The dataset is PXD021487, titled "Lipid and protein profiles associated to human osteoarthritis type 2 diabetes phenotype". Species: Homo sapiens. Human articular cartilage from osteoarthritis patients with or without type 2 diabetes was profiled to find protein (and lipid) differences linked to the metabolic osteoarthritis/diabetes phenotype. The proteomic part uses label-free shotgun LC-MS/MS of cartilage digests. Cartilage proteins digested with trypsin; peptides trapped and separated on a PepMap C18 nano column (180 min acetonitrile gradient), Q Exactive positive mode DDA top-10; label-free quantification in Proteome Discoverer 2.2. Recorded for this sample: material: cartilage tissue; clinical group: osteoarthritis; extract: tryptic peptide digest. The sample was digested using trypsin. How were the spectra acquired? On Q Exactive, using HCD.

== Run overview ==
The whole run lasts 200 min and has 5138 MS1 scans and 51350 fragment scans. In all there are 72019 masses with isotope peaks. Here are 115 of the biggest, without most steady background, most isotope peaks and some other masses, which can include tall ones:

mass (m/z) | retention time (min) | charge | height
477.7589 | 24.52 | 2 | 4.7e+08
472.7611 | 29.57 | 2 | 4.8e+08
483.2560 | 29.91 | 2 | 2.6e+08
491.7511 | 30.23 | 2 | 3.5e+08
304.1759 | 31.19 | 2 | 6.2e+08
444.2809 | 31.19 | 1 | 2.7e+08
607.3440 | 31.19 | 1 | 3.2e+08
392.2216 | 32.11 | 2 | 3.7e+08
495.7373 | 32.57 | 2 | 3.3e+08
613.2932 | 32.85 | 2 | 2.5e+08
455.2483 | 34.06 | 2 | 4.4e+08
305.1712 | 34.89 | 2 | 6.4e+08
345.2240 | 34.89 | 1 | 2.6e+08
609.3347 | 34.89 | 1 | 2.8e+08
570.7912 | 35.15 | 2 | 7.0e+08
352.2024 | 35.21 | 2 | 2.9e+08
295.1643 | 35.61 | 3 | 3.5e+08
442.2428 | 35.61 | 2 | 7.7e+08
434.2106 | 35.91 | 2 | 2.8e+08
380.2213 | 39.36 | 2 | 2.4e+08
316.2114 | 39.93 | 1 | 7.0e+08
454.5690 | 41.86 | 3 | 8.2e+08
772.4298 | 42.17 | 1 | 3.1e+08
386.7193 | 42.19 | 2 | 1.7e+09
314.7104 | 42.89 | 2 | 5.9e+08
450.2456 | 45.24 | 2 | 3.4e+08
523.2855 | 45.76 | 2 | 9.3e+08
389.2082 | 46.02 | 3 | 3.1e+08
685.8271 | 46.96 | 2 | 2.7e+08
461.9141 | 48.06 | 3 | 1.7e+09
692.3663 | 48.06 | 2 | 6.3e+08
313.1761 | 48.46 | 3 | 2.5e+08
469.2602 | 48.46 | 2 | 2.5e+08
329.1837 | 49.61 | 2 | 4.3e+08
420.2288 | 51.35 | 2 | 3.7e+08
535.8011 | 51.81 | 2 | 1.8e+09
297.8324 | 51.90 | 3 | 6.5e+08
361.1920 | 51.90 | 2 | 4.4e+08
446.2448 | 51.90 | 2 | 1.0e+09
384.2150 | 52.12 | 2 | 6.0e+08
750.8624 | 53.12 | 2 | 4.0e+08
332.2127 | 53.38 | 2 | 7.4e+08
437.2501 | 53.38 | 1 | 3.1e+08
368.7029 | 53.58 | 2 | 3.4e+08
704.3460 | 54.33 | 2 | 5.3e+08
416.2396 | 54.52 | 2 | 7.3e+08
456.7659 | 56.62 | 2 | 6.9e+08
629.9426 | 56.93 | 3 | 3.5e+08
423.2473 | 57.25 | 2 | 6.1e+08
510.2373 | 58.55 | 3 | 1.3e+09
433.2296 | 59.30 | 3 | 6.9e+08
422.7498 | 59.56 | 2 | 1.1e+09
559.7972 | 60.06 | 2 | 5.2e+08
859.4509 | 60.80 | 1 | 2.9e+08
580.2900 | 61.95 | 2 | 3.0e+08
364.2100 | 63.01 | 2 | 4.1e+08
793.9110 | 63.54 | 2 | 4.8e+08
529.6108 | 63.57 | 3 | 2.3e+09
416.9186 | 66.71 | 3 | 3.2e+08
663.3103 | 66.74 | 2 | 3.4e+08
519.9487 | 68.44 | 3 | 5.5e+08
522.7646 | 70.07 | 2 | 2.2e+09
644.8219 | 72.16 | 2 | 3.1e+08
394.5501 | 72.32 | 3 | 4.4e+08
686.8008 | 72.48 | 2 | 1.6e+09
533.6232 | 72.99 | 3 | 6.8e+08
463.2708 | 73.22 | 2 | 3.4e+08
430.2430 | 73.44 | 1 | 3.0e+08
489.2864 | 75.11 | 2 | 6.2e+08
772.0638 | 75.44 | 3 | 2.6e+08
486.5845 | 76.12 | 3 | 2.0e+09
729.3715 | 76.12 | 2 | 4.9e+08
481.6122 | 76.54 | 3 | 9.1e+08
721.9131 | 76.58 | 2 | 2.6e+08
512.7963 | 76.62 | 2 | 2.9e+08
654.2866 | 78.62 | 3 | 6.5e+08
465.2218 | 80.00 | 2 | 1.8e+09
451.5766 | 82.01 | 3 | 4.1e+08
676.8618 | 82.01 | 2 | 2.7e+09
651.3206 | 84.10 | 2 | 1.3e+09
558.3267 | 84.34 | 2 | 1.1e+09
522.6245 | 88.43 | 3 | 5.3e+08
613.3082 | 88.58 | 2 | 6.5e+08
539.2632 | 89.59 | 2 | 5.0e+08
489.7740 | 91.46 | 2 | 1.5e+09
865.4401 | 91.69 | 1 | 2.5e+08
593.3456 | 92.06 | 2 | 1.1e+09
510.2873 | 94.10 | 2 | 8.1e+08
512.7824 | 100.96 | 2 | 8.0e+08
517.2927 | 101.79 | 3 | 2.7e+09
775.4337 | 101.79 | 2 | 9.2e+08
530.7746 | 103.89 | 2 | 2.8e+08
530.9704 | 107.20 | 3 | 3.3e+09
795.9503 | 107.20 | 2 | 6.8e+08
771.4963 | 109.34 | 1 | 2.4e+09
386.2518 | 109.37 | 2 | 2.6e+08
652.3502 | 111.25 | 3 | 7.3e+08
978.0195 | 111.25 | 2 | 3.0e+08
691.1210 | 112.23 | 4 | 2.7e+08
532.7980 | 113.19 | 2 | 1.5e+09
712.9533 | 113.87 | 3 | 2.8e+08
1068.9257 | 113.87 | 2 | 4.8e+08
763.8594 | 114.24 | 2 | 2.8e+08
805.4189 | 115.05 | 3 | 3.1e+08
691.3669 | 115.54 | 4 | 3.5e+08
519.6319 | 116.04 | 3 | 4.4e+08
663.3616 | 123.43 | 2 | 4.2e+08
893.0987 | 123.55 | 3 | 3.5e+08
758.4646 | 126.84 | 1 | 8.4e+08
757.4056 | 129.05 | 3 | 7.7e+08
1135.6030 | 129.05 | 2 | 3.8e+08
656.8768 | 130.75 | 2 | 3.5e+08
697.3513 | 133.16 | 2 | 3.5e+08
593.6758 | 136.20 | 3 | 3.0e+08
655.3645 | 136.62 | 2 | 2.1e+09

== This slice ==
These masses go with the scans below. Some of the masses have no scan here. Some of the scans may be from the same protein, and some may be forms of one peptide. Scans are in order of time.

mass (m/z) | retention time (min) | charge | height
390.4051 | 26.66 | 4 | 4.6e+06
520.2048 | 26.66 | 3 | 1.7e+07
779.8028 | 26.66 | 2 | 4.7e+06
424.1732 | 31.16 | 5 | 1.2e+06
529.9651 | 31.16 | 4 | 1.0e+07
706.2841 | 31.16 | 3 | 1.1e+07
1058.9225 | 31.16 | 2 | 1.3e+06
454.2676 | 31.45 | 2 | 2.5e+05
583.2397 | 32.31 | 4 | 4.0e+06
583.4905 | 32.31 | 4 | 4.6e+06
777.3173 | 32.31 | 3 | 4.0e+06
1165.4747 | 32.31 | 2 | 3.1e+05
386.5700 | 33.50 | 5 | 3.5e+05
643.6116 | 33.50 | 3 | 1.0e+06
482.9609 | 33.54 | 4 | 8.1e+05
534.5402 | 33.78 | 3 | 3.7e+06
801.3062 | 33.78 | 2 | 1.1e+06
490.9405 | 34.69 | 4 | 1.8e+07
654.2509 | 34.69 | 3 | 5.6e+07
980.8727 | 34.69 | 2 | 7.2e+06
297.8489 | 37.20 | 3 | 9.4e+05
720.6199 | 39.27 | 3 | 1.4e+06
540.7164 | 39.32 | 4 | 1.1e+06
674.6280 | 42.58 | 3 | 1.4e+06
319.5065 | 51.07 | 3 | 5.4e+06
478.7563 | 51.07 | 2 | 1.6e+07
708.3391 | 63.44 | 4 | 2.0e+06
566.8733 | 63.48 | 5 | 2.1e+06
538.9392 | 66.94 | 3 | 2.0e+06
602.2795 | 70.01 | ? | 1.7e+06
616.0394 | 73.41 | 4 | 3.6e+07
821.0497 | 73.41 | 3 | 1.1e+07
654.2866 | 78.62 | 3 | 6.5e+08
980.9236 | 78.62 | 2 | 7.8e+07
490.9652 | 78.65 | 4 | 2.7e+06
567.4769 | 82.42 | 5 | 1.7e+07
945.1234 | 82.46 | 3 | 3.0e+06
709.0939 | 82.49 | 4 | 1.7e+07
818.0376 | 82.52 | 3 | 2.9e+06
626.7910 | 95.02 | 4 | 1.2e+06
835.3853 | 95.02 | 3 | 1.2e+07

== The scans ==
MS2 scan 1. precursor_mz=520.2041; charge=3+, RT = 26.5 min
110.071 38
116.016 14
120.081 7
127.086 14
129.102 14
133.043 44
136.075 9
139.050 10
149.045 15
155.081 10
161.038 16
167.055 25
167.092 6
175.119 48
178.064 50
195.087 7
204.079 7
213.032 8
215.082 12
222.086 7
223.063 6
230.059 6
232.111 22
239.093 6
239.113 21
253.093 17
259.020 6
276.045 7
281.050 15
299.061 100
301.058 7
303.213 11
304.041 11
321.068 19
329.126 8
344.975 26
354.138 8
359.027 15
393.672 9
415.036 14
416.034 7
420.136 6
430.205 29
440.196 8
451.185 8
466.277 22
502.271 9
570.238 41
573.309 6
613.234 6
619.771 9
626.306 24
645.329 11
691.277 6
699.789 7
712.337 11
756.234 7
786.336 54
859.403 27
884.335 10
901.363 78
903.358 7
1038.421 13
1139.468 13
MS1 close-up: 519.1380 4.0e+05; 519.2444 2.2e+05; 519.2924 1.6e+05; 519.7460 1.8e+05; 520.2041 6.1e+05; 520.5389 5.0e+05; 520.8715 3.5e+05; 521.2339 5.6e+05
Peak labels: 175.12: y1, 303.21: y2, 466.28: y3, 626.31: y4, 786.34: y5, 393.67: y5^2, 901.36: y6, 451.19: y6^2, 1038.42: y7, 1139.47: y8, 570.24: y8^2, 619.77: y9^2, 699.79: y10^2, 321.07: b2, 420.14: b3, 884.34: y6-NH3, 691.28: y10-NH3^2, 133.04: a1, 239.11: internal TH, 253.09: internal HD, 354.14: internal THD, 110.07: imm(H), 136.08: imm(Y)
Candidates, best first:
1. C(+57.02)C(+57.02)VTHDC(+57.02)C(+57.02)YKR	near certain

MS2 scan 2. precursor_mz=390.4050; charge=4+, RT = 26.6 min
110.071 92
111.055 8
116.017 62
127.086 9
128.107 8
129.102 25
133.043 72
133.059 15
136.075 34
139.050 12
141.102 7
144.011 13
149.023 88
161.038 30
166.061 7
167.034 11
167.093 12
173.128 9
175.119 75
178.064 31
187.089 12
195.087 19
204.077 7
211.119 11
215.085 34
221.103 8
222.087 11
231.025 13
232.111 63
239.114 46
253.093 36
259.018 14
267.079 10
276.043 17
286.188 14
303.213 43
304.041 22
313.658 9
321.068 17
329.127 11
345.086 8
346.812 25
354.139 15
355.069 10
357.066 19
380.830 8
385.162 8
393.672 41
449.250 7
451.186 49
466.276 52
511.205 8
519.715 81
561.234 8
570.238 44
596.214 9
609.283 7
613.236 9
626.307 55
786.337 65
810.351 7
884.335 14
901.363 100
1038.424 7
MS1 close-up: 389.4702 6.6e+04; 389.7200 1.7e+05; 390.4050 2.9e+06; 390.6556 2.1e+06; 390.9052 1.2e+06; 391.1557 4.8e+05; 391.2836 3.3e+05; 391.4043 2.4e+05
The same neutral mass as scan 1, at another charge and at about the same time. Recurring here: that scan's y3, y4, y5, y5^2, y6, y6^2, y7 and y8^2.
Peak labels: 175.12: y1, 303.21: y2, 466.28: y3, 626.31: y4, 313.66: y4^2, 786.34: y5, 393.67: y5^2, 901.36: y6, 451.19: y6^2, 1038.42: y7, 519.72: y7^2, 346.81: y7^3, 570.24: y8^2, 321.07: b2, 286.19: y2-NH3, 449.25: y3-NH3, 609.28: y4-NH3, 385.16: y5-NH3^2, 884.34: y6-NH3, 511.21: y7-NH3^2, 561.23: y8-H2O^2, 133.04: a1, 211.12: internal TH-CO, 221.10: internal TH-H2O, 239.11: internal TH, 253.09: internal HD, 354.14: internal THD, 110.07: imm(H), 136.08: imm(Y)
Candidates, best first:
1. C(+57.02)C(+57.02)VTHDC(+57.02)C(+57.02)YKR	near certain

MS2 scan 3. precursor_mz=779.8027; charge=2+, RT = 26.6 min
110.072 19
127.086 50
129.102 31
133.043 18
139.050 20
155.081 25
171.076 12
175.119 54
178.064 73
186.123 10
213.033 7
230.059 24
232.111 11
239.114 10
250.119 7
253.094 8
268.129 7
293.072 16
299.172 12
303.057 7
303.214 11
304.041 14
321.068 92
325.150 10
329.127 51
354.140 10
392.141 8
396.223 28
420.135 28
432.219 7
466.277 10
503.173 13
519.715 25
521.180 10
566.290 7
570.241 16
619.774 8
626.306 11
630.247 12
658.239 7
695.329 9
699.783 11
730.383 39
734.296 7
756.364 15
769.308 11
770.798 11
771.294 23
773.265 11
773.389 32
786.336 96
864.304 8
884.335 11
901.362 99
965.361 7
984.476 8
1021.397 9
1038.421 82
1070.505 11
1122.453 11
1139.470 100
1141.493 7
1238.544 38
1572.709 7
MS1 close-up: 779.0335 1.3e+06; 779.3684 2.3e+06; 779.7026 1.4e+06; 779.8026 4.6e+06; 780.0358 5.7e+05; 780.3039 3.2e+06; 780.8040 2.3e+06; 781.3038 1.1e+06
Same neutral mass as scan 2, in a different charge state and at about the same time. Shared peaks include scan 2's y2, y3, y4, y5, y6, y7, y7^2 and y8^2.
Peak labels: 175.12: y1, 303.21: y2, 466.28: y3, 626.31: y4, 786.34: y5, 901.36: y6, 1038.42: y7, 519.72: y7^2, 1139.47: y8, 570.24: y8^2, 1238.54: y9, 619.77: y9^2, 699.78: y10^2, 321.07: b2, 420.14: b3, 521.18: b4, 658.24: b5, 773.27: b6, 769.31: y5-NH3, 884.34: y6-NH3, 1021.40: y7-NH3, 1122.45: y8-NH3, 303.06: b2-H2O, 503.17: b4-H2O, 133.04: a1, 293.07: a2, 392.14: a3, 630.25: a5, 770.80: precursor-H2O^2, 771.29: precursor-NH3^2, 239.11: internal TH, 253.09: internal HD, 354.14: internal THD, 110.07: imm(H)
Candidates, best first:
1. C(+57.02)C(+57.02)VTHDC(+57.02)C(+57.02)YKR	near certain

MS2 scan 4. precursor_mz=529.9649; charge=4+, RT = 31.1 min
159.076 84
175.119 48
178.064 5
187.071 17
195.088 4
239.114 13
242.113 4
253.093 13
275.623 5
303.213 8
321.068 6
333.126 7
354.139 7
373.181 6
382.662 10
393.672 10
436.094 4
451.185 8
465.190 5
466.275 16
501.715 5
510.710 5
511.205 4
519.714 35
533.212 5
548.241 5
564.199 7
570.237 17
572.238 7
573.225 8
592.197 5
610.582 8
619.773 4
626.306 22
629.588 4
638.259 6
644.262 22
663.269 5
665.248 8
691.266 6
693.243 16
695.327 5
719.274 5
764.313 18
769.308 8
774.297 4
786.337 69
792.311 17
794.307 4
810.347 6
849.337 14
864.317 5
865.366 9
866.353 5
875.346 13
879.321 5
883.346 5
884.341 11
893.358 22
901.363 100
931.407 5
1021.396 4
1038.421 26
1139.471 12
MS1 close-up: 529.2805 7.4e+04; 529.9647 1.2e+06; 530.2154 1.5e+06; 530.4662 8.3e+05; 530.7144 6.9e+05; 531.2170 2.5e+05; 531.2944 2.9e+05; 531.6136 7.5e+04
Compared with scan 2, the neutral mass is about 558.24 Da heavier. The peaks in common include that scan's y4, y5, y5^2, y6, y6^2, y7, y7^2 and y8^2.
Peak labels: 175.12: y1, 303.21: y2, 466.28: y3, 626.31: y4, 786.34: y5, 393.67: y5^2, 901.36: y6, 451.19: y6^2, 1038.42: y7, 519.71: y7^2, 1139.47: y8, 570.24: y8^2, 619.77: y9^2, 572.24: y12^3, 610.58: y13^3, 644.26: y14^3, 187.07: b2, 719.27: b6, 769.31: y5-NH3, 883.35: y6-H2O, 884.34: y6-NH3, 1021.40: y7-NH3, 510.71: y7-H2O^2, 511.21: y7-NH3^2, 849.34: y12-NH3^2, 159.08: a2, 239.11: internal TH, 253.09: internal HD, 321.07: internal C(+57.02)C(+57.02), 354.14: internal THD, 373.18: internal TDR, 436.09: internal DC(+57.02)C(+57.02), 533.21: internal TDRC(+57.02), 592.20: internal DRC(+57.02)C(+57.02)
Candidates, best first:
1. DATDRC(+57.02)C(+57.02)VTHDC(+57.02)C(+57.02)YKR	near certain

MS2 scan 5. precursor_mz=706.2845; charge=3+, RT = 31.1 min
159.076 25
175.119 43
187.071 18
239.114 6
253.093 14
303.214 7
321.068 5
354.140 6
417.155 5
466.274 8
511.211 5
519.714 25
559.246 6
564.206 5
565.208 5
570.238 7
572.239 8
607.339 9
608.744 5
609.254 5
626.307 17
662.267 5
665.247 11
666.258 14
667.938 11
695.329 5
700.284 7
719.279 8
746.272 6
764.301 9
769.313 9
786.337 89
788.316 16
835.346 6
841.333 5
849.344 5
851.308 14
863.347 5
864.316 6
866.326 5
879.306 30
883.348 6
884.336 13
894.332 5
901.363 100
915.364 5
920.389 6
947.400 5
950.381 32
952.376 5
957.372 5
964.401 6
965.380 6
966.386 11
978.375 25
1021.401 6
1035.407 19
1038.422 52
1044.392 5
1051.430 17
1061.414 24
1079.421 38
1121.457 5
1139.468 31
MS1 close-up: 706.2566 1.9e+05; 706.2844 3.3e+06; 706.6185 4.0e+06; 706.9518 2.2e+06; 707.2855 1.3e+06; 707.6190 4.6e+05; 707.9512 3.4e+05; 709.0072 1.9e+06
Same neutral mass as scan 4, in a different charge state and at about the same time. The peaks in common include that scan's y3, y4, y5, y6, y7, y7^2, y8 and y8^2.
Peak labels: 175.12: y1, 303.21: y2, 466.27: y3, 626.31: y4, 786.34: y5, 901.36: y6, 1038.42: y7, 519.71: y7^2, 1139.47: y8, 570.24: y8^2, 915.36: y13^2, 667.94: y15^3, 187.07: b2, 559.25: b5, 719.28: b6, 879.31: b7, 978.38: b8, 1079.42: b9, 608.74: b10^2, 666.26: b11^2, 746.27: b12^2, 769.31: y5-NH3, 883.35: y6-H2O, 884.34: y6-NH3, 1021.40: y7-NH3, 1121.46: y8-H2O, 849.34: y12-NH3^2, 957.37: y14-NH3^2, 1061.41: b9-H2O, 159.08: a2, 851.31: a7, 950.38: a8, 1051.43: a9, 700.28: precursor-H2O^3, 239.11: internal TH, 253.09: internal HD, 321.07: internal C(+57.02)C(+57.02), 354.14: internal THD
Candidates, best first:
1. DATDRC(+57.02)C(+57.02)VTHDC(+57.02)C(+57.02)YKR	near certain

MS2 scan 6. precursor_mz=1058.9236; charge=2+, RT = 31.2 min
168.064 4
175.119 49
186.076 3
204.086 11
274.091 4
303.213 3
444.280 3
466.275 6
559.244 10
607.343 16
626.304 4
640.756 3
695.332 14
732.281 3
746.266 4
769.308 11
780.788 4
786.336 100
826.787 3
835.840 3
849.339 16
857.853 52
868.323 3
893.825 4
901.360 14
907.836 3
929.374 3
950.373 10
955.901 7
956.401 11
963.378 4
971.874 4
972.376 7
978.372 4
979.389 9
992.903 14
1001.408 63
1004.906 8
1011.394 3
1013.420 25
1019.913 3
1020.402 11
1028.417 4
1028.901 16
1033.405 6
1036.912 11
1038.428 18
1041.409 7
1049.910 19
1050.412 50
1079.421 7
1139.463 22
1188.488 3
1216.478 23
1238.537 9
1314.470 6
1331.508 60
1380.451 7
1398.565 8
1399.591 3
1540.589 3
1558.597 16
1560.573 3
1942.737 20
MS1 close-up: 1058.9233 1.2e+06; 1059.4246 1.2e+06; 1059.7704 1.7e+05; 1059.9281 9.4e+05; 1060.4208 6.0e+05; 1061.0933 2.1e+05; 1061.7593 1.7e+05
The same neutral mass as scan 5, at another charge and at about the same time. The peaks in common include that scan's y1, y2, y3, y4, y5, y6, y7 and y8.
Peak labels: 175.12: y1, 303.21: y2, 466.28: y3, 626.30: y4, 786.34: y5, 901.36: y6, 1038.43: y7, 1139.46: y8, 1238.54: y9, 1398.57: y10, 1558.60: y11, 857.85: y12^2, 1001.41: y15^2, 559.24: b5, 978.37: b8, 1079.42: b9, 1216.48: b10, 1331.51: b11, 746.27: b12^2, 1942.74: b15, 971.87: b15^2, 769.31: y5-NH3, 1020.40: y7-H2O, 1540.59: y11-H2O, 849.34: y12-NH3^2, 992.90: y15-NH3^2, 1314.47: b11-NH3, 950.37: a8, 1188.49: a10, 1049.91: precursor-H2O^2, 1050.41: precursor-NH3^2, 972.38: b15^2+i
Candidates, best first:
1. DATDRC(+57.02)C(+57.02)VTHDC(+57.02)C(+57.02)YKR	near certain

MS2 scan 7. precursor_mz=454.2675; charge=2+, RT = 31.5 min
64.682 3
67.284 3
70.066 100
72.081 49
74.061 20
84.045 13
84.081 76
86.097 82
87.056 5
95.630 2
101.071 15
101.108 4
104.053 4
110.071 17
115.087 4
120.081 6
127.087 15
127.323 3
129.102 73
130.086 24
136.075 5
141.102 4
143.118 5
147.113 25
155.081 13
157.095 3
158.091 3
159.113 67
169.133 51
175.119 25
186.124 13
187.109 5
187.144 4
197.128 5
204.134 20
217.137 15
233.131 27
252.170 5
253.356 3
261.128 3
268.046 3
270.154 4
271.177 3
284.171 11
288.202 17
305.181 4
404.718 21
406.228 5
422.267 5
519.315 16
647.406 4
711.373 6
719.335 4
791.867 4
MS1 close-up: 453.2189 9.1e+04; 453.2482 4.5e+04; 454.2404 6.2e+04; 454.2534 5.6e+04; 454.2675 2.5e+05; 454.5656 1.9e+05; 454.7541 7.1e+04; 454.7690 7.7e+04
Peak labels: 147.11: y1, 204.13: y2, 305.18: y3, 406.23: y4, 519.32: y5, 647.41: y6, 261.13: b2, 129.10: y1-H2O, 130.09: y1-NH3, 186.12: y2-H2O, 187.11: y2-NH3, 197.13: b2-CH4SO, 233.13: a2, 422.27: precursor-CH4SO^2, 74.06: imm(T), 84.08: imm(K-NH3), 86.10: imm(L/I), 101.11: imm(K), 104.05: imm(M)
Candidates, best first:
1. M(+15.99)IKLTTGK	near certain

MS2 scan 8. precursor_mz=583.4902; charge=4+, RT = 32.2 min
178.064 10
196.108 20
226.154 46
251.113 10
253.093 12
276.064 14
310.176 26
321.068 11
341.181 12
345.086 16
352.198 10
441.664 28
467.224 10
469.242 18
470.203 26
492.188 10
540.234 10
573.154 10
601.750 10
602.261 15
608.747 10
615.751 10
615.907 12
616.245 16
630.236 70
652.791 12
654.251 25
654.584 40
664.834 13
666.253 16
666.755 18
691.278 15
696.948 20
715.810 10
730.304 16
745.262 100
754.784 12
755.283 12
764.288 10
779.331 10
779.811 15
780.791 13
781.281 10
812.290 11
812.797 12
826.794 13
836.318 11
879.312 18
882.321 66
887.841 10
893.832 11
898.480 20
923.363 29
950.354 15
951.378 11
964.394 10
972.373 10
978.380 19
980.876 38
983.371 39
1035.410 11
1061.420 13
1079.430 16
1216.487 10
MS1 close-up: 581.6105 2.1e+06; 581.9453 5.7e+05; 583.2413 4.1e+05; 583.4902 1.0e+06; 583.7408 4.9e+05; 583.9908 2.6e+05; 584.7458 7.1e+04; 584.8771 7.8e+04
Peak labels: 310.18: y2, 470.20: y3, 630.24: y4, 745.26: y5, 882.32: y6, 441.66: y6^2, 983.37: y7, 492.19: y7^2, 779.81: y11^2, 887.84: y13^2, 923.36: y14^2, 615.91: y14^3, 980.88: y15^2, 654.25: y15^3, 696.95: y16^3, 352.20: b4-H2O, 467.22: b5-H2O, 615.75: b11-H2O^2, 616.25: b11-NH3^2, 715.81: b13-H2O^2, 226.15: internal PK, 253.09: internal HD, 276.06: internal DC(+57.02), 321.07: internal C(+57.02)C(+57.02), 341.18: internal PKD, 573.15: internal HDC(+57.02)C(+57.02), 654.58: y15^3+i
Candidates, best first:
1. GSPKDATDRC(+57.02)C(+57.02)VTHDC(+57.02)C(+57.02)YK isolated at M+1	near certain

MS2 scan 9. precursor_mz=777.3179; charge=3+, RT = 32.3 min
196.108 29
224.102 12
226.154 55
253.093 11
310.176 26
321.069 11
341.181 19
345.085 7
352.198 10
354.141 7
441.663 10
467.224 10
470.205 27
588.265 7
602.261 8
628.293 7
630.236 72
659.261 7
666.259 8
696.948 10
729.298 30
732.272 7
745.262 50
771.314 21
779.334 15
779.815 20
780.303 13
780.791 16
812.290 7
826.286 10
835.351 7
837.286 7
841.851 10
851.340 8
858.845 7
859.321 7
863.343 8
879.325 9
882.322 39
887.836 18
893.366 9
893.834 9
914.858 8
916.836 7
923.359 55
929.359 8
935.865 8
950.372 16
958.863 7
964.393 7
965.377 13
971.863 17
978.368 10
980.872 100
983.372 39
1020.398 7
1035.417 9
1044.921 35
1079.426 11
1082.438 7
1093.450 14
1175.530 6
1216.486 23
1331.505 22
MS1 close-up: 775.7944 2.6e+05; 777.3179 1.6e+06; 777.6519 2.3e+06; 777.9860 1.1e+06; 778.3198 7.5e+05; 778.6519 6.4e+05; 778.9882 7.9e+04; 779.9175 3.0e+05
Peak labels: 310.18: y2, 470.21: y3, 630.24: y4, 745.26: y5, 882.32: y6, 441.66: y6^2, 983.37: y7, 1082.44: y8, 887.84: y13^2, 923.36: y14^2, 980.87: y15^2, 1044.92: y16^2, 696.95: y16^3, 1093.45: y17^2, 729.30: y17^3, 879.33: y13-NH3^2, 971.86: y15-H2O^2, 224.10: b3-H2O, 352.20: b4-H2O, 467.22: b5-H2O, 841.85: b15-H2O^2, 771.31: precursor-H2O^3, 226.15: internal PK, 253.09: internal HD, 321.07: internal C(+57.02)C(+57.02), 341.18: internal PKD, 354.14: internal THD, 628.29: internal PKDATD
Candidates, best first:
1. GSPKDATDRC(+57.02)C(+57.02)VTHDC(+57.02)C(+57.02)YK	near certain

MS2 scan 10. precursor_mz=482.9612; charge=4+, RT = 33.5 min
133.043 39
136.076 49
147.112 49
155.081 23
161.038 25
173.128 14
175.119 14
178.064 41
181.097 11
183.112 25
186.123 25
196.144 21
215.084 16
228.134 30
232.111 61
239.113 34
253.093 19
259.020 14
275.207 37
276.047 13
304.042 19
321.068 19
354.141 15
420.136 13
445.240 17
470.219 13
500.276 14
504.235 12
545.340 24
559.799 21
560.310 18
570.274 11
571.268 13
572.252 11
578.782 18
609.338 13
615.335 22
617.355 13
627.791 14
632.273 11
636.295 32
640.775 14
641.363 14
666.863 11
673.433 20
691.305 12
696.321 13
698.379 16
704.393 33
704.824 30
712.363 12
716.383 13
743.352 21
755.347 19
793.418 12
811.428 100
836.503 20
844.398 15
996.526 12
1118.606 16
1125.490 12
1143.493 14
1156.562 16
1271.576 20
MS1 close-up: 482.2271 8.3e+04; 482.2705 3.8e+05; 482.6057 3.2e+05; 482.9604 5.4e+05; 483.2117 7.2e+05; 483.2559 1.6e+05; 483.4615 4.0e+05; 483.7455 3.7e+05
Relative to scan 2, the neutral mass is about 370.22 Da heavier. The peaks in common include scan 2's b2. Shifted by that mass: scan 2's y1 to 545.34 (y4 here), y2 to 673.43 (y5 here), y3 to 836.50 (y6 here), y4 to 996.53 (y7 here), y5 to 1156.56 (y8 here).
Peak labels: 147.11: y1, 545.34: y4, 673.43: y5, 836.50: y6, 996.53: y7, 1156.56: y8, 578.78: y8^2, 1271.58: y9, 636.30: y9^2, 704.82: y10^2, 470.22: y10^3, 755.35: y11^2, 321.07: b2, 420.14: b3, 570.27: y8-NH3^2, 133.04: a1, 354.14: internal THD, 136.08: imm(Y)
Candidates, best first:
1. C(+57.02)C(+57.02)VTHDC(+57.02)C(+57.02)YKRLEK	near certain

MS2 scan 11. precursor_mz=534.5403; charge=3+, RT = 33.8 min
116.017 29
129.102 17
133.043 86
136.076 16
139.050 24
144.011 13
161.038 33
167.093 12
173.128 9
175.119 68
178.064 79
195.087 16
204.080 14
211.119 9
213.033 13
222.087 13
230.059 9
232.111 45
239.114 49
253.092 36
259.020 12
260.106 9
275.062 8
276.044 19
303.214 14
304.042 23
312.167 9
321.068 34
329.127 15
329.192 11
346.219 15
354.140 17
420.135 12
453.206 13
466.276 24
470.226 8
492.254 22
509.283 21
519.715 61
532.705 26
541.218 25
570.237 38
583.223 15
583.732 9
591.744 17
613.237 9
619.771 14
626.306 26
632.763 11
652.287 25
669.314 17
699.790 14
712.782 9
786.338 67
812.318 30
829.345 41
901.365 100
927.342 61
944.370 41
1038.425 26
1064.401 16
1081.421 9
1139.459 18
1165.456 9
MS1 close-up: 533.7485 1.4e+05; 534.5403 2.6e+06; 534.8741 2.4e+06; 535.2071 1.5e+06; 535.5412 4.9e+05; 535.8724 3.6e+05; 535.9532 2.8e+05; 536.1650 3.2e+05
Against scan 2, the neutral mass is about 43.01 Da heavier. Shared peaks include that scan's b2 and y1. Moved by the same mass: scan 2's y2 to 346.22, y3 to 509.28, y4 to 669.31, y5 to 829.35, y6 to 944.37.
Peak labels: 175.12: y1, 346.22: y2, 509.28: y3, 669.31: y4, 829.35: y5, 944.37: y6, 1081.42: y7, 541.22: y7^2, 591.74: y8^2, 321.07: b2, 420.14: b3, 329.19: y2-NH3, 492.25: y3-NH3, 652.29: y4-NH3, 812.32: y5-NH3, 927.34: y6-NH3, 1064.40: y7-NH3, 532.71: y7-NH3^2, 1165.46: y8-NH3, 583.22: y8-NH3^2, 632.76: y9-NH3^2, 712.78: y10-NH3^2, 133.04: a1, 354.14: internal THD, 453.21: internal VTHD, 136.08: imm(Y)
Candidates, best first:
1. C(+57.02)C(+57.02)VTHDC(+57.02)C(+57.02)YK(+43.01)R	very likely

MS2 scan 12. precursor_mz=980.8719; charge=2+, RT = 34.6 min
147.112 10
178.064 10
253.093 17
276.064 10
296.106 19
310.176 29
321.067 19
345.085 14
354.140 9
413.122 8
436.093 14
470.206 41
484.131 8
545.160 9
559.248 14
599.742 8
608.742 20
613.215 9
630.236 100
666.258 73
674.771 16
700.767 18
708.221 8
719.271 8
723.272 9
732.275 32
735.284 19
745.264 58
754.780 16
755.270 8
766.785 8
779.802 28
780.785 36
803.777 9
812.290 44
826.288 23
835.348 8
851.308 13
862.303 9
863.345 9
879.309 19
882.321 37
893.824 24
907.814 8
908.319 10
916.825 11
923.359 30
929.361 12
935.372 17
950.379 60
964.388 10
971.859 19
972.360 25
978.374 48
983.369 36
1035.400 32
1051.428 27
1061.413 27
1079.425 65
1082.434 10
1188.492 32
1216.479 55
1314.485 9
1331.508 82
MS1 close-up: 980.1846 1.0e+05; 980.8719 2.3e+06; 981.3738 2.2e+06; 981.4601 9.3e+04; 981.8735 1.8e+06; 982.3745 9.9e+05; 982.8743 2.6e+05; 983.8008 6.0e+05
Compared with scan 4, this peptide measures about 156.10 Da lighter. The peaks in common include scan 4's b6. Shifted by that mass: scan 4's y2 to 147.11 (y1 here), y3 to 310.18 (y2 here), y4 to 470.21 (y3 here), y5 to 630.24 (y4 here), y6 to 745.26 (y5 here).
Peak labels: 147.11: y1, 310.18: y2, 470.21: y3, 630.24: y4, 745.26: y5, 882.32: y6, 983.37: y7, 1082.43: y8, 779.80: y11^2, 923.36: y14^2, 559.25: b5, 719.27: b6, 879.31: b7, 978.37: b8, 1079.43: b9, 1216.48: b10, 608.74: b10^2, 1331.51: b11, 666.26: b11^2, 826.29: b13^2, 907.81: b14^2, 613.22: y4-NH3, 1061.41: b9-H2O, 599.74: b10-H2O^2, 1314.49: b11-NH3, 851.31: a7, 950.38: a8, 1051.43: a9, 1188.49: a10, 971.86: precursor-H2O^2, 972.36: precursor-NH3^2, 253.09: internal HD, 276.06: internal DC(+57.02), 321.07: internal C(+57.02)C(+57.02), 354.14: internal THD, 413.12: internal HDC(+57.02), 436.09: internal DC(+57.02)C(+57.02), 484.13: internal C(+57.02)C(+57.02)Y, 908.32: b14^2+i
Candidates, best first:
1. DATDRC(+57.02)C(+57.02)VTHDC(+57.02)C(+57.02)YK	near certain

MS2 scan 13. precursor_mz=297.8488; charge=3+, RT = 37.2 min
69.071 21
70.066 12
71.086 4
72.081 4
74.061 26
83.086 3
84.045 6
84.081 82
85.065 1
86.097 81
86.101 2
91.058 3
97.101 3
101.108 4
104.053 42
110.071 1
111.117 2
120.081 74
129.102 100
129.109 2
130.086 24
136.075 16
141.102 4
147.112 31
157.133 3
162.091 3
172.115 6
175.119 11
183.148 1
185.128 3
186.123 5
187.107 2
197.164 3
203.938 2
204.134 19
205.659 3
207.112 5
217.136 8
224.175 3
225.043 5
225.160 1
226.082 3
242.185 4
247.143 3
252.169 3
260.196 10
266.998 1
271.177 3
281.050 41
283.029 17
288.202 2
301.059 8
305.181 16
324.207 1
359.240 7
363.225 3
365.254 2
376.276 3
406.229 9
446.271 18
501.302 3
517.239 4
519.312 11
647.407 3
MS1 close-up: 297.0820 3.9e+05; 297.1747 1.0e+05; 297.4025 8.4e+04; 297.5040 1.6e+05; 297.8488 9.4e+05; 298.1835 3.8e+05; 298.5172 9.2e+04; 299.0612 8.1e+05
Relative to scan 7, this peptide measures about 16.00 Da lighter. Shared peaks include scan 7's y1, y2, y3, y4, y5 and y6.
Peak labels: 147.11: y1, 74.06: y1^2, 204.13: y2, 305.18: y3, 406.23: y4, 519.31: y5, 647.41: y6, 324.21: y6^2, 129.10: y1-H2O, 130.09: y1-NH3, 186.12: y2-H2O, 187.11: y2-NH3, 501.30: y5-H2O, 217.14: a2, 446.27: precursor^2, 84.08: imm(K-NH3), 86.10: imm(L/I), 101.11: imm(K), 104.05: imm(M)
Candidates, best first:
1. MIKLTTGK	near certain

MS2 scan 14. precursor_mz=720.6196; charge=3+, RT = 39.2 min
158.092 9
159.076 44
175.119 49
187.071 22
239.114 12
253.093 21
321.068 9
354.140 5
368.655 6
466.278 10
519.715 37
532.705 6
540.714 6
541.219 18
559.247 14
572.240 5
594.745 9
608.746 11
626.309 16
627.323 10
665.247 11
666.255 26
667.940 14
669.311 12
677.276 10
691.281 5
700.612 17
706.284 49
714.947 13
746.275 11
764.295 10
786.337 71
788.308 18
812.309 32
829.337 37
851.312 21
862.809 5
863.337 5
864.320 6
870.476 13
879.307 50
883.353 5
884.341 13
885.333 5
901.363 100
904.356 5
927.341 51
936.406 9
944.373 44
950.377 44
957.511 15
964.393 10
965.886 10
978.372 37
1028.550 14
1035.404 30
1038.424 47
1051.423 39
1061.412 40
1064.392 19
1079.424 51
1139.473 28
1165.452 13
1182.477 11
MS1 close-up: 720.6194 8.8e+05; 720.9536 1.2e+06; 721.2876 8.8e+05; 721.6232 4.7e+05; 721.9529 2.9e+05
Against scan 6, this peptide measures about 43.00 Da heavier. The peaks in common include that scan's b5, b8, b9, b12^2 and y1. Shifted by that mass: that scan's y4 to 669.31, y5 to 829.34, y6 to 944.37, y8 to 1182.48.
Peak labels: 175.12: y1, 669.31: y4, 829.34: y5, 944.37: y6, 541.22: y7^2, 1182.48: y8, 187.07: b2, 559.25: b5, 879.31: b7, 978.37: b8, 1079.42: b9, 608.75: b10^2, 666.26: b11^2, 746.28: b12^2, 158.09: y1-NH3, 927.34: y6-NH3, 532.71: y7-NH3^2, 1165.45: y8-NH3, 1061.41: b9-H2O, 159.08: a2, 851.31: a7, 950.38: a8, 1051.42: a9, 714.95: precursor-NH3^3, 239.11: internal TH, 253.09: internal HD, 321.07: internal C(+57.02)C(+57.02), 354.14: internal THD
Candidates, best first:
1. DATDRC(+57.02)C(+57.02)VTHDC(+57.02)C(+57.02)YK(+43.01)R	very likely

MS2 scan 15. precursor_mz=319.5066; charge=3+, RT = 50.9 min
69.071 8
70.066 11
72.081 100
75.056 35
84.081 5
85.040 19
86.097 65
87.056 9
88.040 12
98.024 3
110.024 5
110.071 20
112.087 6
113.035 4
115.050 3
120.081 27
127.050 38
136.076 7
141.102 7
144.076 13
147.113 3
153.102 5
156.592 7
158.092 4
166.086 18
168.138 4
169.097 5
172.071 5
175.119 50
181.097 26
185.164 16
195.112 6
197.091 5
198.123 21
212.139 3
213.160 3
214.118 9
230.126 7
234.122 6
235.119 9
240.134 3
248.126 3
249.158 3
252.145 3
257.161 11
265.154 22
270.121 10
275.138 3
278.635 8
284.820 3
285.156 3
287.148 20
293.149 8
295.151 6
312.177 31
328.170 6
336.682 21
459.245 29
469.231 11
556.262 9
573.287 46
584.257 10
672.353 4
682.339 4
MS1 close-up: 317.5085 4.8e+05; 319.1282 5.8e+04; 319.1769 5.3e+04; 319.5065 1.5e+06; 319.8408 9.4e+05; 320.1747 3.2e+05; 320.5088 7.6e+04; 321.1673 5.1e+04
Peak labels: 175.12: y1, 312.18: y2, 156.59: y2^2, 459.25: y3, 230.13: y3^2, 573.29: y4, 287.15: y4^2, 672.35: y5, 336.68: y5^2, 172.07: b2, 285.16: b3, 158.09: y1-NH3, 295.15: y2-NH3, 556.26: y4-NH3, 278.64: y4-NH3^2, 328.17: y5-NH3^2, 144.08: a2, 257.16: a3, 185.16: internal LV-CO, 213.16: internal LV, 214.12: internal VN, 72.08: imm(V), 86.10: imm(L/I), 87.06: imm(N), 110.07: imm(H), 112.09: imm(R-NH3), 120.08: imm(F)
Candidates, best first:
1. GNLVNFHR	near certain

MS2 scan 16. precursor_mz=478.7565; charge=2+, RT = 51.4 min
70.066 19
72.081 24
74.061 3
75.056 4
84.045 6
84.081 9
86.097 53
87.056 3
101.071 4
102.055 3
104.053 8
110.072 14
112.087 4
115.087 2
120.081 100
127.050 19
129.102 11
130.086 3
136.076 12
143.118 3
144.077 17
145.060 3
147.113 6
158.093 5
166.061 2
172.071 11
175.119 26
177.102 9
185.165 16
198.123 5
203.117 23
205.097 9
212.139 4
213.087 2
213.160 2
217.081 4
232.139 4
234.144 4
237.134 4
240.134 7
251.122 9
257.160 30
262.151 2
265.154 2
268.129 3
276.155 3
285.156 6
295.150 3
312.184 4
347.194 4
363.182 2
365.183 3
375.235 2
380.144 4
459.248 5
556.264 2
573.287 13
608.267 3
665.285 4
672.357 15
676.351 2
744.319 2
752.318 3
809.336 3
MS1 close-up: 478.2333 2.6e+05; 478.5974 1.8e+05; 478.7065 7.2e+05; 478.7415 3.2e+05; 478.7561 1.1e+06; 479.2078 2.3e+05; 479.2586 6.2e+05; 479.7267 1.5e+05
Same neutral mass as scan 15, at another charge and at about the same time. Recurring here: scan 15's b2, b3, y1, y3, y4 and y5.
Peak labels: 175.12: y1, 459.25: y3, 573.29: y4, 672.36: y5, 172.07: b2, 285.16: b3, 158.09: y1-NH3, 295.15: y2-NH3, 556.26: y4-NH3, 268.13: b3-NH3, 144.08: a2, 257.16: a3, 185.17: internal LV-CO, 213.16: internal LV, 72.08: imm(V), 86.10: imm(L/I), 87.06: imm(N), 110.07: imm(H), 112.09: imm(R-NH3), 120.08: imm(F)
Candidates, best first:
1. GNLVNFHR	near certain

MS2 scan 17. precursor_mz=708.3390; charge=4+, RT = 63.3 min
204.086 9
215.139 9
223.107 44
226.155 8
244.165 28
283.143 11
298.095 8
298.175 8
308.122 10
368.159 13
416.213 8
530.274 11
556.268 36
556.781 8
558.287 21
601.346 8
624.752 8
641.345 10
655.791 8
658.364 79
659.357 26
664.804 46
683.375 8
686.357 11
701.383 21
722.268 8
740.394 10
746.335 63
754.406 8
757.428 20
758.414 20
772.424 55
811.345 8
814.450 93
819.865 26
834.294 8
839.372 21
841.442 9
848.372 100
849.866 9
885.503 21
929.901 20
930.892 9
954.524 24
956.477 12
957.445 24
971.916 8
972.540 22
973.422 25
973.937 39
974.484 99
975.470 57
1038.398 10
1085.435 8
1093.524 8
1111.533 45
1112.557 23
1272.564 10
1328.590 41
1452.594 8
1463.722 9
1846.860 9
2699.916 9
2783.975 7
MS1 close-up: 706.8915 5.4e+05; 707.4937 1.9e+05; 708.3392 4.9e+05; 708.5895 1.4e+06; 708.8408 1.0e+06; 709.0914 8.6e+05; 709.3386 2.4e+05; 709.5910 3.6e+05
Peak labels: 244.17: y2, 601.35: y6, 658.36: y7, 757.43: y8, 814.45: y9, 974.48: y10, 1111.53: y11, 556.27: y11^2, 1328.59: y13, 664.80: y13^2, 746.34: y14^2, 819.87: y15^2, 848.37: y16^2, 929.90: y17^2, 973.42: y18^2, 215.14: b2, 701.38: b7, 772.42: b8, 885.50: b9, 972.54: b10, 226.16: y2-H2O, 641.35: y7-NH3, 740.39: y8-NH3, 956.48: y10-H2O, 957.45: y10-NH3, 1093.52: y11-H2O, 655.79: y13-H2O^2, 811.35: y15-NH3^2, 839.37: y16-H2O^2, 298.18: b3-H2O, 683.38: b7-H2O, 754.41: b8-H2O, 954.52: b10-H2O, 298.10: internal C(+57.02)H, 308.12: internal SYG, 368.16: internal YGF, 416.21: internal TGKE
Candidates, best first:
1. LTTGKEAALSYGFYGC(+57.02)HC(+57.02)GVGGRGSPK	near certain

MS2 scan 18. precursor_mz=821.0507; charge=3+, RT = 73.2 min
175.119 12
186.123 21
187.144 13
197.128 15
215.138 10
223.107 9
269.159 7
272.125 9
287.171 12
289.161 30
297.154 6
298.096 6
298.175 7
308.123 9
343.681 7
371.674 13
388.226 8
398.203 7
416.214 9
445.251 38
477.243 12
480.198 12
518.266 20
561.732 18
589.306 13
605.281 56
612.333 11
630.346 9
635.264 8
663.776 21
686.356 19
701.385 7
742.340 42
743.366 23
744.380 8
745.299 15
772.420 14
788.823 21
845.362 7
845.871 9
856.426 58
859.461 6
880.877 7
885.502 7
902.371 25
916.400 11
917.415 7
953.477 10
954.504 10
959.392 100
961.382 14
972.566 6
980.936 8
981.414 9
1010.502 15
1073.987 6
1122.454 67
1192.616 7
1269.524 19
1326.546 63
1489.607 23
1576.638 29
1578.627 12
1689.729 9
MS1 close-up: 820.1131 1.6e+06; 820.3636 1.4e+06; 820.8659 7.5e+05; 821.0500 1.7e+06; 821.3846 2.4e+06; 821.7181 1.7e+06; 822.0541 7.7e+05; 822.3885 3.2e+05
Compared with scan 17, this peptide measures about 369.20 Da lighter. Shared peaks include that scan's b2, b7, b8 and b9. Moved by the same mass: scan 17's y7 to 289.16 (y3 here), y8 to 388.23 (y4 here), y9 to 445.25 (y5 here), y10 to 605.28 (y6 here), y11 to 742.34 (y7 here).
Peak labels: 175.12: y1, 289.16: y3, 388.23: y4, 445.25: y5, 605.28: y6, 742.34: y7, 371.67: y7^2, 902.37: y8, 959.39: y9, 480.20: y9^2, 1122.45: y10, 561.73: y10^2, 1269.52: y11, 635.26: y11^2, 1326.55: y12, 663.78: y12^2, 1489.61: y13, 1576.64: y14, 788.82: y14^2, 1689.73: y15, 845.36: y15^2, 880.88: y16^2, 916.40: y17^2, 215.14: b2, 630.35: b6, 701.39: b7, 772.42: b8, 885.50: b9, 1192.62: b12, 197.13: b2-H2O, 298.18: b3-H2O, 612.33: b6-H2O, 743.37: b14-NH3^2, 187.14: a2, 186.12: internal GK, 269.16: internal TGK-H2O, 272.13: internal EAA, 287.17: internal TGK, 298.10: internal C(+57.02)H, 308.12: internal SYG, 416.21: internal TGKE, 845.87: y15^2+i
Candidates, best first:
1. LTTGKEAALSYGFYGC(+57.02)HC(+57.02)GVGGR	near certain

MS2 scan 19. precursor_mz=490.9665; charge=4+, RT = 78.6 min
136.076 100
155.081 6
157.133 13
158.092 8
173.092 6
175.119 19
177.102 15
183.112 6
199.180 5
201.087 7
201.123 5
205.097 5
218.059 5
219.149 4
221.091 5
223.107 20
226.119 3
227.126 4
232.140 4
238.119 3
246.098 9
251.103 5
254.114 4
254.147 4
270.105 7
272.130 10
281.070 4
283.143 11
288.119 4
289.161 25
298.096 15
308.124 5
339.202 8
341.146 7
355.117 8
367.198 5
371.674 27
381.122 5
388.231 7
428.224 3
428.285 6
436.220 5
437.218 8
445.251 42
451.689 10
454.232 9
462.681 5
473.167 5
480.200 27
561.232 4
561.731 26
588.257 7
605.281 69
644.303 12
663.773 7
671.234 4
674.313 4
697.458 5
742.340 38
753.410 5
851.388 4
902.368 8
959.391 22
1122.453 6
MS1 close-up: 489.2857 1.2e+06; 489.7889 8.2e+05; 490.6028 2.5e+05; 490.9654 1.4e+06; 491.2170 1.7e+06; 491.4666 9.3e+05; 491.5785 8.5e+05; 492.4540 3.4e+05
Compared with scan 18, the neutral mass is about 500.29 Da lighter. Shared peaks include that scan's y7, y7^2, y8, y9, y9^2, y10, y10^2 and y12^2. Shifted by that mass: that scan's b7 to 201.09 (b2 here).
Peak labels: 175.12: y1, 232.14: y2, 289.16: y3, 388.23: y4, 445.25: y5, 605.28: y6, 742.34: y7, 371.67: y7^2, 902.37: y8, 451.69: y8^2, 959.39: y9, 480.20: y9^2, 1122.45: y10, 561.73: y10^2, 663.77: y12^2, 201.09: b2, 158.09: y1-NH3, 428.22: y5-NH3, 588.26: y6-NH3, 254.11: b3-H2O, 367.20: b4-H2O, 454.23: b5-H2O, 674.31: b7-H2O, 173.09: a2, 177.10: internal GF-CO, 183.11: internal LS-H2O, 201.12: internal LS, 205.10: internal GF, 218.06: internal GC(+57.02), 221.09: internal YG, 223.11: internal SY-CO, 251.10: internal SY, 298.10: internal C(+57.02)H, 308.12: internal SYG, 355.12: internal GC(+57.02)H, 381.12: internal YGC(+57.02), 136.08: imm(Y)
Candidates, best first:
1. EAALSYGFYGC(+57.02)HC(+57.02)GVGGR	near certain

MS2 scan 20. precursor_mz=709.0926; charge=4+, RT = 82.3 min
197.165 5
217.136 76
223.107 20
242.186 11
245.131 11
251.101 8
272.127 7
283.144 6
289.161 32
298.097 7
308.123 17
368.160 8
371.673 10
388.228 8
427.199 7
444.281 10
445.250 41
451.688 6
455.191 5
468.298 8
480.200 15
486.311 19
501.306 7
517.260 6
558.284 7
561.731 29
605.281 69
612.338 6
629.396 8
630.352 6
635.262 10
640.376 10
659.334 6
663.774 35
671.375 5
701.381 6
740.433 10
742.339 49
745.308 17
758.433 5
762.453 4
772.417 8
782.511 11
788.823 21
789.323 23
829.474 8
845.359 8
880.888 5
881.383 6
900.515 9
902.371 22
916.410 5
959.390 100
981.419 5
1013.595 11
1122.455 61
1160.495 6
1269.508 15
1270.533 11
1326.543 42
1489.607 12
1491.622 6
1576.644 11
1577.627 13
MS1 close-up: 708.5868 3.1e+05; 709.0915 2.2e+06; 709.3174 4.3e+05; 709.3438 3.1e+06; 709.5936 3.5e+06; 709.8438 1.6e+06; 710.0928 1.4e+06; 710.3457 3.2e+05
Against scan 18, this peptide measures about 372.21 Da heavier. Recurring here: that scan's y12, y12^2, y13, y14, y14^2, y15^2, y16^2 and y17^2.
Peak labels: 289.16: y3, 388.23: y4, 445.25: y5, 605.28: y6, 742.34: y7, 371.67: y7^2, 902.37: y8, 451.69: y8^2, 959.39: y9, 480.20: y9^2, 1122.46: y10, 561.73: y10^2, 635.26: y11^2, 1326.54: y12, 663.77: y12^2, 1489.61: y13, 745.31: y13^2, 1576.64: y14, 788.82: y14^2, 845.36: y15^2, 880.89: y16^2, 916.41: y17^2, 245.13: b2, 486.31: b4, 468.30: b4-H2O, 671.38: b6-NH3, 217.14: a2, 223.11: internal SY-CO, 242.19: internal IK, 251.10: internal SY, 298.10: internal C(+57.02)H, 308.12: internal SYG, 368.16: internal YGF, 444.28: internal KLTT, 455.19: internal SYGF, 789.32: y14^2+i, 881.38: y16^2+i
Candidates, best first:
1. MIKLTTGKEAALSYGFYGC(+57.02)HC(+57.02)GVGGR	near certain

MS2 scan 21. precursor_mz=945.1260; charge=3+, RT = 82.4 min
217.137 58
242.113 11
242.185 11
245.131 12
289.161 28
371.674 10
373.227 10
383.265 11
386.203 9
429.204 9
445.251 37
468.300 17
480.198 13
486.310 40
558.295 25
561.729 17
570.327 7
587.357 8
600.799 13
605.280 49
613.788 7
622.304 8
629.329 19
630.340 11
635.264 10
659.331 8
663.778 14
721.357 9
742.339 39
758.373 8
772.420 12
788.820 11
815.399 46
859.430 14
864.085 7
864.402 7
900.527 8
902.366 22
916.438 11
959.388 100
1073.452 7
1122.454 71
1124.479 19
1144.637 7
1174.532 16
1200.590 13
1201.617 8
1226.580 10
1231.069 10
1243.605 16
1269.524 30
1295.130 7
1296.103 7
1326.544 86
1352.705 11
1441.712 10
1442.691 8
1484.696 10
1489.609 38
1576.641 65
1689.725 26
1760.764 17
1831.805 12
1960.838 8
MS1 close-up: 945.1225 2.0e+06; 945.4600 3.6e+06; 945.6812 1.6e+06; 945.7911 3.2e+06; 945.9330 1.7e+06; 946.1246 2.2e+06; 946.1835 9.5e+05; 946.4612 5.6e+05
The same neutral mass as scan 20, at another charge and at about the same time. Shared peaks include scan 20's y10, y10^2, y11^2, y12, y12^2, y13, y14 and y14^2.
Peak labels: 289.16: y3, 445.25: y5, 605.28: y6, 742.34: y7, 371.67: y7^2, 902.37: y8, 959.39: y9, 480.20: y9^2, 1122.45: y10, 561.73: y10^2, 1269.52: y11, 635.26: y11^2, 1326.54: y12, 663.78: y12^2, 1489.61: y13, 1576.64: y14, 788.82: y14^2, 1689.73: y15, 1760.76: y16, 1831.81: y17, 1960.84: y18, 1174.53: y22^2, 1231.07: y23^2, 1295.13: y24^2, 245.13: b2, 373.23: b3, 486.31: b4, 587.36: b5, 1144.64: b11, 468.30: b4-H2O, 570.33: b5-NH3, 217.14: a2, 242.19: internal IK, 386.20: internal GKEA
Candidates, best first:
1. MIKLTTGKEAALSYGFYGC(+57.02)HC(+57.02)GVGGR	near certain

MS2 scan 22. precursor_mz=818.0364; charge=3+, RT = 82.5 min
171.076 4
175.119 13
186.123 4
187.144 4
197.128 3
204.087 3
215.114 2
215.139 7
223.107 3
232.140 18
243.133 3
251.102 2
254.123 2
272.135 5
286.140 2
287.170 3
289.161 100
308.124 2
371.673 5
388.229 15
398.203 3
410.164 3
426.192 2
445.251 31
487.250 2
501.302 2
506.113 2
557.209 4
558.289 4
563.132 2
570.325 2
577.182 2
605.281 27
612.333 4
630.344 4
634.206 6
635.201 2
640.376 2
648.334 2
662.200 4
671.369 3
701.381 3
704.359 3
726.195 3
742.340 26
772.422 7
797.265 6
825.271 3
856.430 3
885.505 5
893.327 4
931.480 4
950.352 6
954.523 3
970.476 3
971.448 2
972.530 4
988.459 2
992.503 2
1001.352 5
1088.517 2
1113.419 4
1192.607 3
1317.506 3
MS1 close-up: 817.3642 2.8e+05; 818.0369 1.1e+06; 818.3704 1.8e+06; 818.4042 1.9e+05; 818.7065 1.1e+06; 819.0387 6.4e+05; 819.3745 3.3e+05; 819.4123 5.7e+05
Against scan 18, the neutral mass is about 9.04 Da lighter. Shared peaks include scan 18's b9, y1, y3, y4, y5, y6, y7 and y7^2. Moved by the same mass, divided by the ion's charge: that scan's y8 to 893.33, y9 to 950.35, y10 to 1113.42, y10^2 to 557.21, y12 to 1317.51.
Peak labels: 175.12: y1, 232.14: y2, 289.16: y3, 388.23: y4, 445.25: y5, 605.28: y6, 742.34: y7, 371.67: y7^2, 893.33: y8, 950.35: y9, 1113.42: y10, 557.21: y10^2, 1317.51: y12, 215.14: b2, 501.30: b5, 630.34: b6, 701.38: b7, 772.42: b8, 885.51: b9, 972.53: b10, 215.11: y2-NH3, 272.14: y3-NH3, 197.13: b2-H2O, 612.33: b6-H2O, 954.52: b10-H2O, 187.14: a2, 186.12: internal GK, 223.11: internal SY-CO, 251.10: internal SY, 287.17: internal TGK, 308.12: internal SYG, 506.11: internal GC(+47.98)HC(+57.02)
Candidates, best first:
1. LTTGKEAALSYGFYGC(+47.98)HC(+57.02)GVGGR	very likely

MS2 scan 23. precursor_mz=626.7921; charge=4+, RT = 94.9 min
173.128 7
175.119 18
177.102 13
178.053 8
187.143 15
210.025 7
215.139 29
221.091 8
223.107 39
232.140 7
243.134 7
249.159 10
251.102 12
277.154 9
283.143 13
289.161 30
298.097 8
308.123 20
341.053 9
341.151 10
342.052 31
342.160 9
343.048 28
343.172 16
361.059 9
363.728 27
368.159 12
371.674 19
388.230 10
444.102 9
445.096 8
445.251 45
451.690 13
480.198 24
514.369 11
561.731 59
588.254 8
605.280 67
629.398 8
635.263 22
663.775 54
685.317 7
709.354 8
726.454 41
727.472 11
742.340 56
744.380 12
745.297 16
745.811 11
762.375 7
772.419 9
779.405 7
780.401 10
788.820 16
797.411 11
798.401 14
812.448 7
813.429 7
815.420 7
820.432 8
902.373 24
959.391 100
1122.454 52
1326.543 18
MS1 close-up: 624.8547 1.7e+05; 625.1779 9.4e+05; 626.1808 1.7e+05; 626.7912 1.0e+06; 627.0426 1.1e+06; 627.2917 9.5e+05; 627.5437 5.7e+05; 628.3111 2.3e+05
Relative to scan 18, this peptide measures about 43.01 Da heavier. The peaks in common include that scan's y9, y9^2, y10, y10^2, y11^2, y12, y12^2 and y14^2. Shifted by that mass: scan 18's b7 to 744.38, b8 to 815.42.
Peak labels: 175.12: y1, 232.14: y2, 289.16: y3, 388.23: y4, 445.25: y5, 605.28: y6, 742.34: y7, 371.67: y7^2, 902.37: y8, 451.69: y8^2, 959.39: y9, 480.20: y9^2, 1122.45: y10, 561.73: y10^2, 635.26: y11^2, 1326.54: y12, 663.78: y12^2, 788.82: y14^2, 215.14: b2, 744.38: b7, 815.42: b8, 588.25: y6-NH3, 797.41: b8-H2O, 798.40: b8-NH3, 187.14: a2, 221.09: internal YG, 223.11: internal SY-CO, 251.10: internal SY, 298.10: internal C(+57.02)H, 308.12: internal SYG, 368.16: internal YGF
Candidates, best first:
1. LTTGK(+43.01)EAALSYGFYGC(+57.02)HC(+57.02)GVGGR	very likely

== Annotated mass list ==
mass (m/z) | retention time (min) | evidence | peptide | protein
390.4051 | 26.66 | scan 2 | C(+57.02)C(+57.02)VTHDC(+57.02)C(+57.02)YKR | PLA2G2A
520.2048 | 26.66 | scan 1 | C(+57.02)C(+57.02)VTHDC(+57.02)C(+57.02)YKR | PLA2G2A
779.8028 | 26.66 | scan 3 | C(+57.02)C(+57.02)VTHDC(+57.02)C(+57.02)YKR | PLA2G2A
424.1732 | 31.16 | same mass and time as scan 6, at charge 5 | DATDRC(+57.02)C(+57.02)VTHDC(+57.02)C(+57.02)YKR | PLA2G2A
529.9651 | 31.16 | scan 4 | DATDRC(+57.02)C(+57.02)VTHDC(+57.02)C(+57.02)YKR | PLA2G2A
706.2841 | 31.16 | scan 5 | DATDRC(+57.02)C(+57.02)VTHDC(+57.02)C(+57.02)YKR | PLA2G2A
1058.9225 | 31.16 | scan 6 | DATDRC(+57.02)C(+57.02)VTHDC(+57.02)C(+57.02)YKR | PLA2G2A
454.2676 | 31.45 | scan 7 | M(+15.99)IKLTTGK | PLA2G2A
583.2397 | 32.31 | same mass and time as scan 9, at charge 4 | GSPKDATDRC(+57.02)C(+57.02)VTHDC(+57.02)C(+57.02)YK | PLA2G2A
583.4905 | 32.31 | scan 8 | GSPKDATDRC(+57.02)C(+57.02)VTHDC(+57.02)C(+57.02)YK isolated at M+1 | PLA2G2A
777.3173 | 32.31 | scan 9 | GSPKDATDRC(+57.02)C(+57.02)VTHDC(+57.02)C(+57.02)YK | PLA2G2A
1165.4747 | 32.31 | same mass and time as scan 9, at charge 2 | GSPKDATDRC(+57.02)C(+57.02)VTHDC(+57.02)C(+57.02)YK | PLA2G2A
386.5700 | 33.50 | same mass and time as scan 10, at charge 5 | C(+57.02)C(+57.02)VTHDC(+57.02)C(+57.02)YKRLEK | PLA2G2A
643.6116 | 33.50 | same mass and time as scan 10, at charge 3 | C(+57.02)C(+57.02)VTHDC(+57.02)C(+57.02)YKRLEK | PLA2G2A
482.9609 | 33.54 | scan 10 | C(+57.02)C(+57.02)VTHDC(+57.02)C(+57.02)YKRLEK | PLA2G2A
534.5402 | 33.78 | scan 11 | C(+57.02)C(+57.02)VTHDC(+57.02)C(+57.02)YK(+43.01)R | PLA2G2A
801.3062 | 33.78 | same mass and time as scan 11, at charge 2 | C(+57.02)C(+57.02)VTHDC(+57.02)C(+57.02)YK(+43.01)R | PLA2G2A
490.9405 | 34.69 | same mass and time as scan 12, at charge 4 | DATDRC(+57.02)C(+57.02)VTHDC(+57.02)C(+57.02)YK | PLA2G2A
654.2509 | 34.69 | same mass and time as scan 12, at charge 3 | DATDRC(+57.02)C(+57.02)VTHDC(+57.02)C(+57.02)YK | PLA2G2A
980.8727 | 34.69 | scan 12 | DATDRC(+57.02)C(+57.02)VTHDC(+57.02)C(+57.02)YK | PLA2G2A
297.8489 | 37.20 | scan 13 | MIKLTTGK | PLA2G2A
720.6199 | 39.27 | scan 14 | DATDRC(+57.02)C(+57.02)VTHDC(+57.02)C(+57.02)YK(+43.01)R | PLA2G2A
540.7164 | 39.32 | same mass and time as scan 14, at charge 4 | DATDRC(+57.02)C(+57.02)VTHDC(+57.02)C(+57.02)YK(+43.01)R | PLA2G2A
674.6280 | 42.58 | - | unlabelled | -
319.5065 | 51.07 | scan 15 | GNLVNFHR | PLA2G2A
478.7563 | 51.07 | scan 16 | GNLVNFHR | PLA2G2A
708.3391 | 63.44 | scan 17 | LTTGKEAALSYGFYGC(+57.02)HC(+57.02)GVGGRGSPK | PLA2G2A
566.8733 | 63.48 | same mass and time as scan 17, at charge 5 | LTTGKEAALSYGFYGC(+57.02)HC(+57.02)GVGGRGSPK | PLA2G2A
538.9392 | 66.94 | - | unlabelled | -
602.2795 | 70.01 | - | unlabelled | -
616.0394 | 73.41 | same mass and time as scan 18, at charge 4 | LTTGKEAALSYGFYGC(+57.02)HC(+57.02)GVGGR | PLA2G2A
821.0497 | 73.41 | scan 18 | LTTGKEAALSYGFYGC(+57.02)HC(+57.02)GVGGR | PLA2G2A
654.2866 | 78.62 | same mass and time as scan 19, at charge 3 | EAALSYGFYGC(+57.02)HC(+57.02)GVGGR | PLA2G2A
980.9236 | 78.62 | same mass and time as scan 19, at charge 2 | EAALSYGFYGC(+57.02)HC(+57.02)GVGGR | PLA2G2A
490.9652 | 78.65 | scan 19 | EAALSYGFYGC(+57.02)HC(+57.02)GVGGR | PLA2G2A
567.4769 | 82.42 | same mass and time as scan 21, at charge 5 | MIKLTTGKEAALSYGFYGC(+57.02)HC(+57.02)GVGGR | PLA2G2A
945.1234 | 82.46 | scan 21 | MIKLTTGKEAALSYGFYGC(+57.02)HC(+57.02)GVGGR | PLA2G2A
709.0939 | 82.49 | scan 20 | MIKLTTGKEAALSYGFYGC(+57.02)HC(+57.02)GVGGR | PLA2G2A
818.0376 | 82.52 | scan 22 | LTTGKEAALSYGFYGC(+47.98)HC(+57.02)GVGGR | PLA2G2A
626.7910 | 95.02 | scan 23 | LTTGK(+43.01)EAALSYGFYGC(+57.02)HC(+57.02)GVGGR | PLA2G2A
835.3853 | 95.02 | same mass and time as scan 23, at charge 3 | LTTGK(+43.01)EAALSYGFYGC(+57.02)HC(+57.02)GVGGR | PLA2G2A

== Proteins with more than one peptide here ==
- Scans 1, 2, 3, 4, 5, 6, 7, 8, 9, 10, 11, 12, 13, 14, 15, 16, 17, 18, 19, 20, 21, 22 and 23: 11 peptides of Phospholipase A2, membrane associated (PLA2G2A, P14555). These scans cover residues 20-76 of its 144 residues.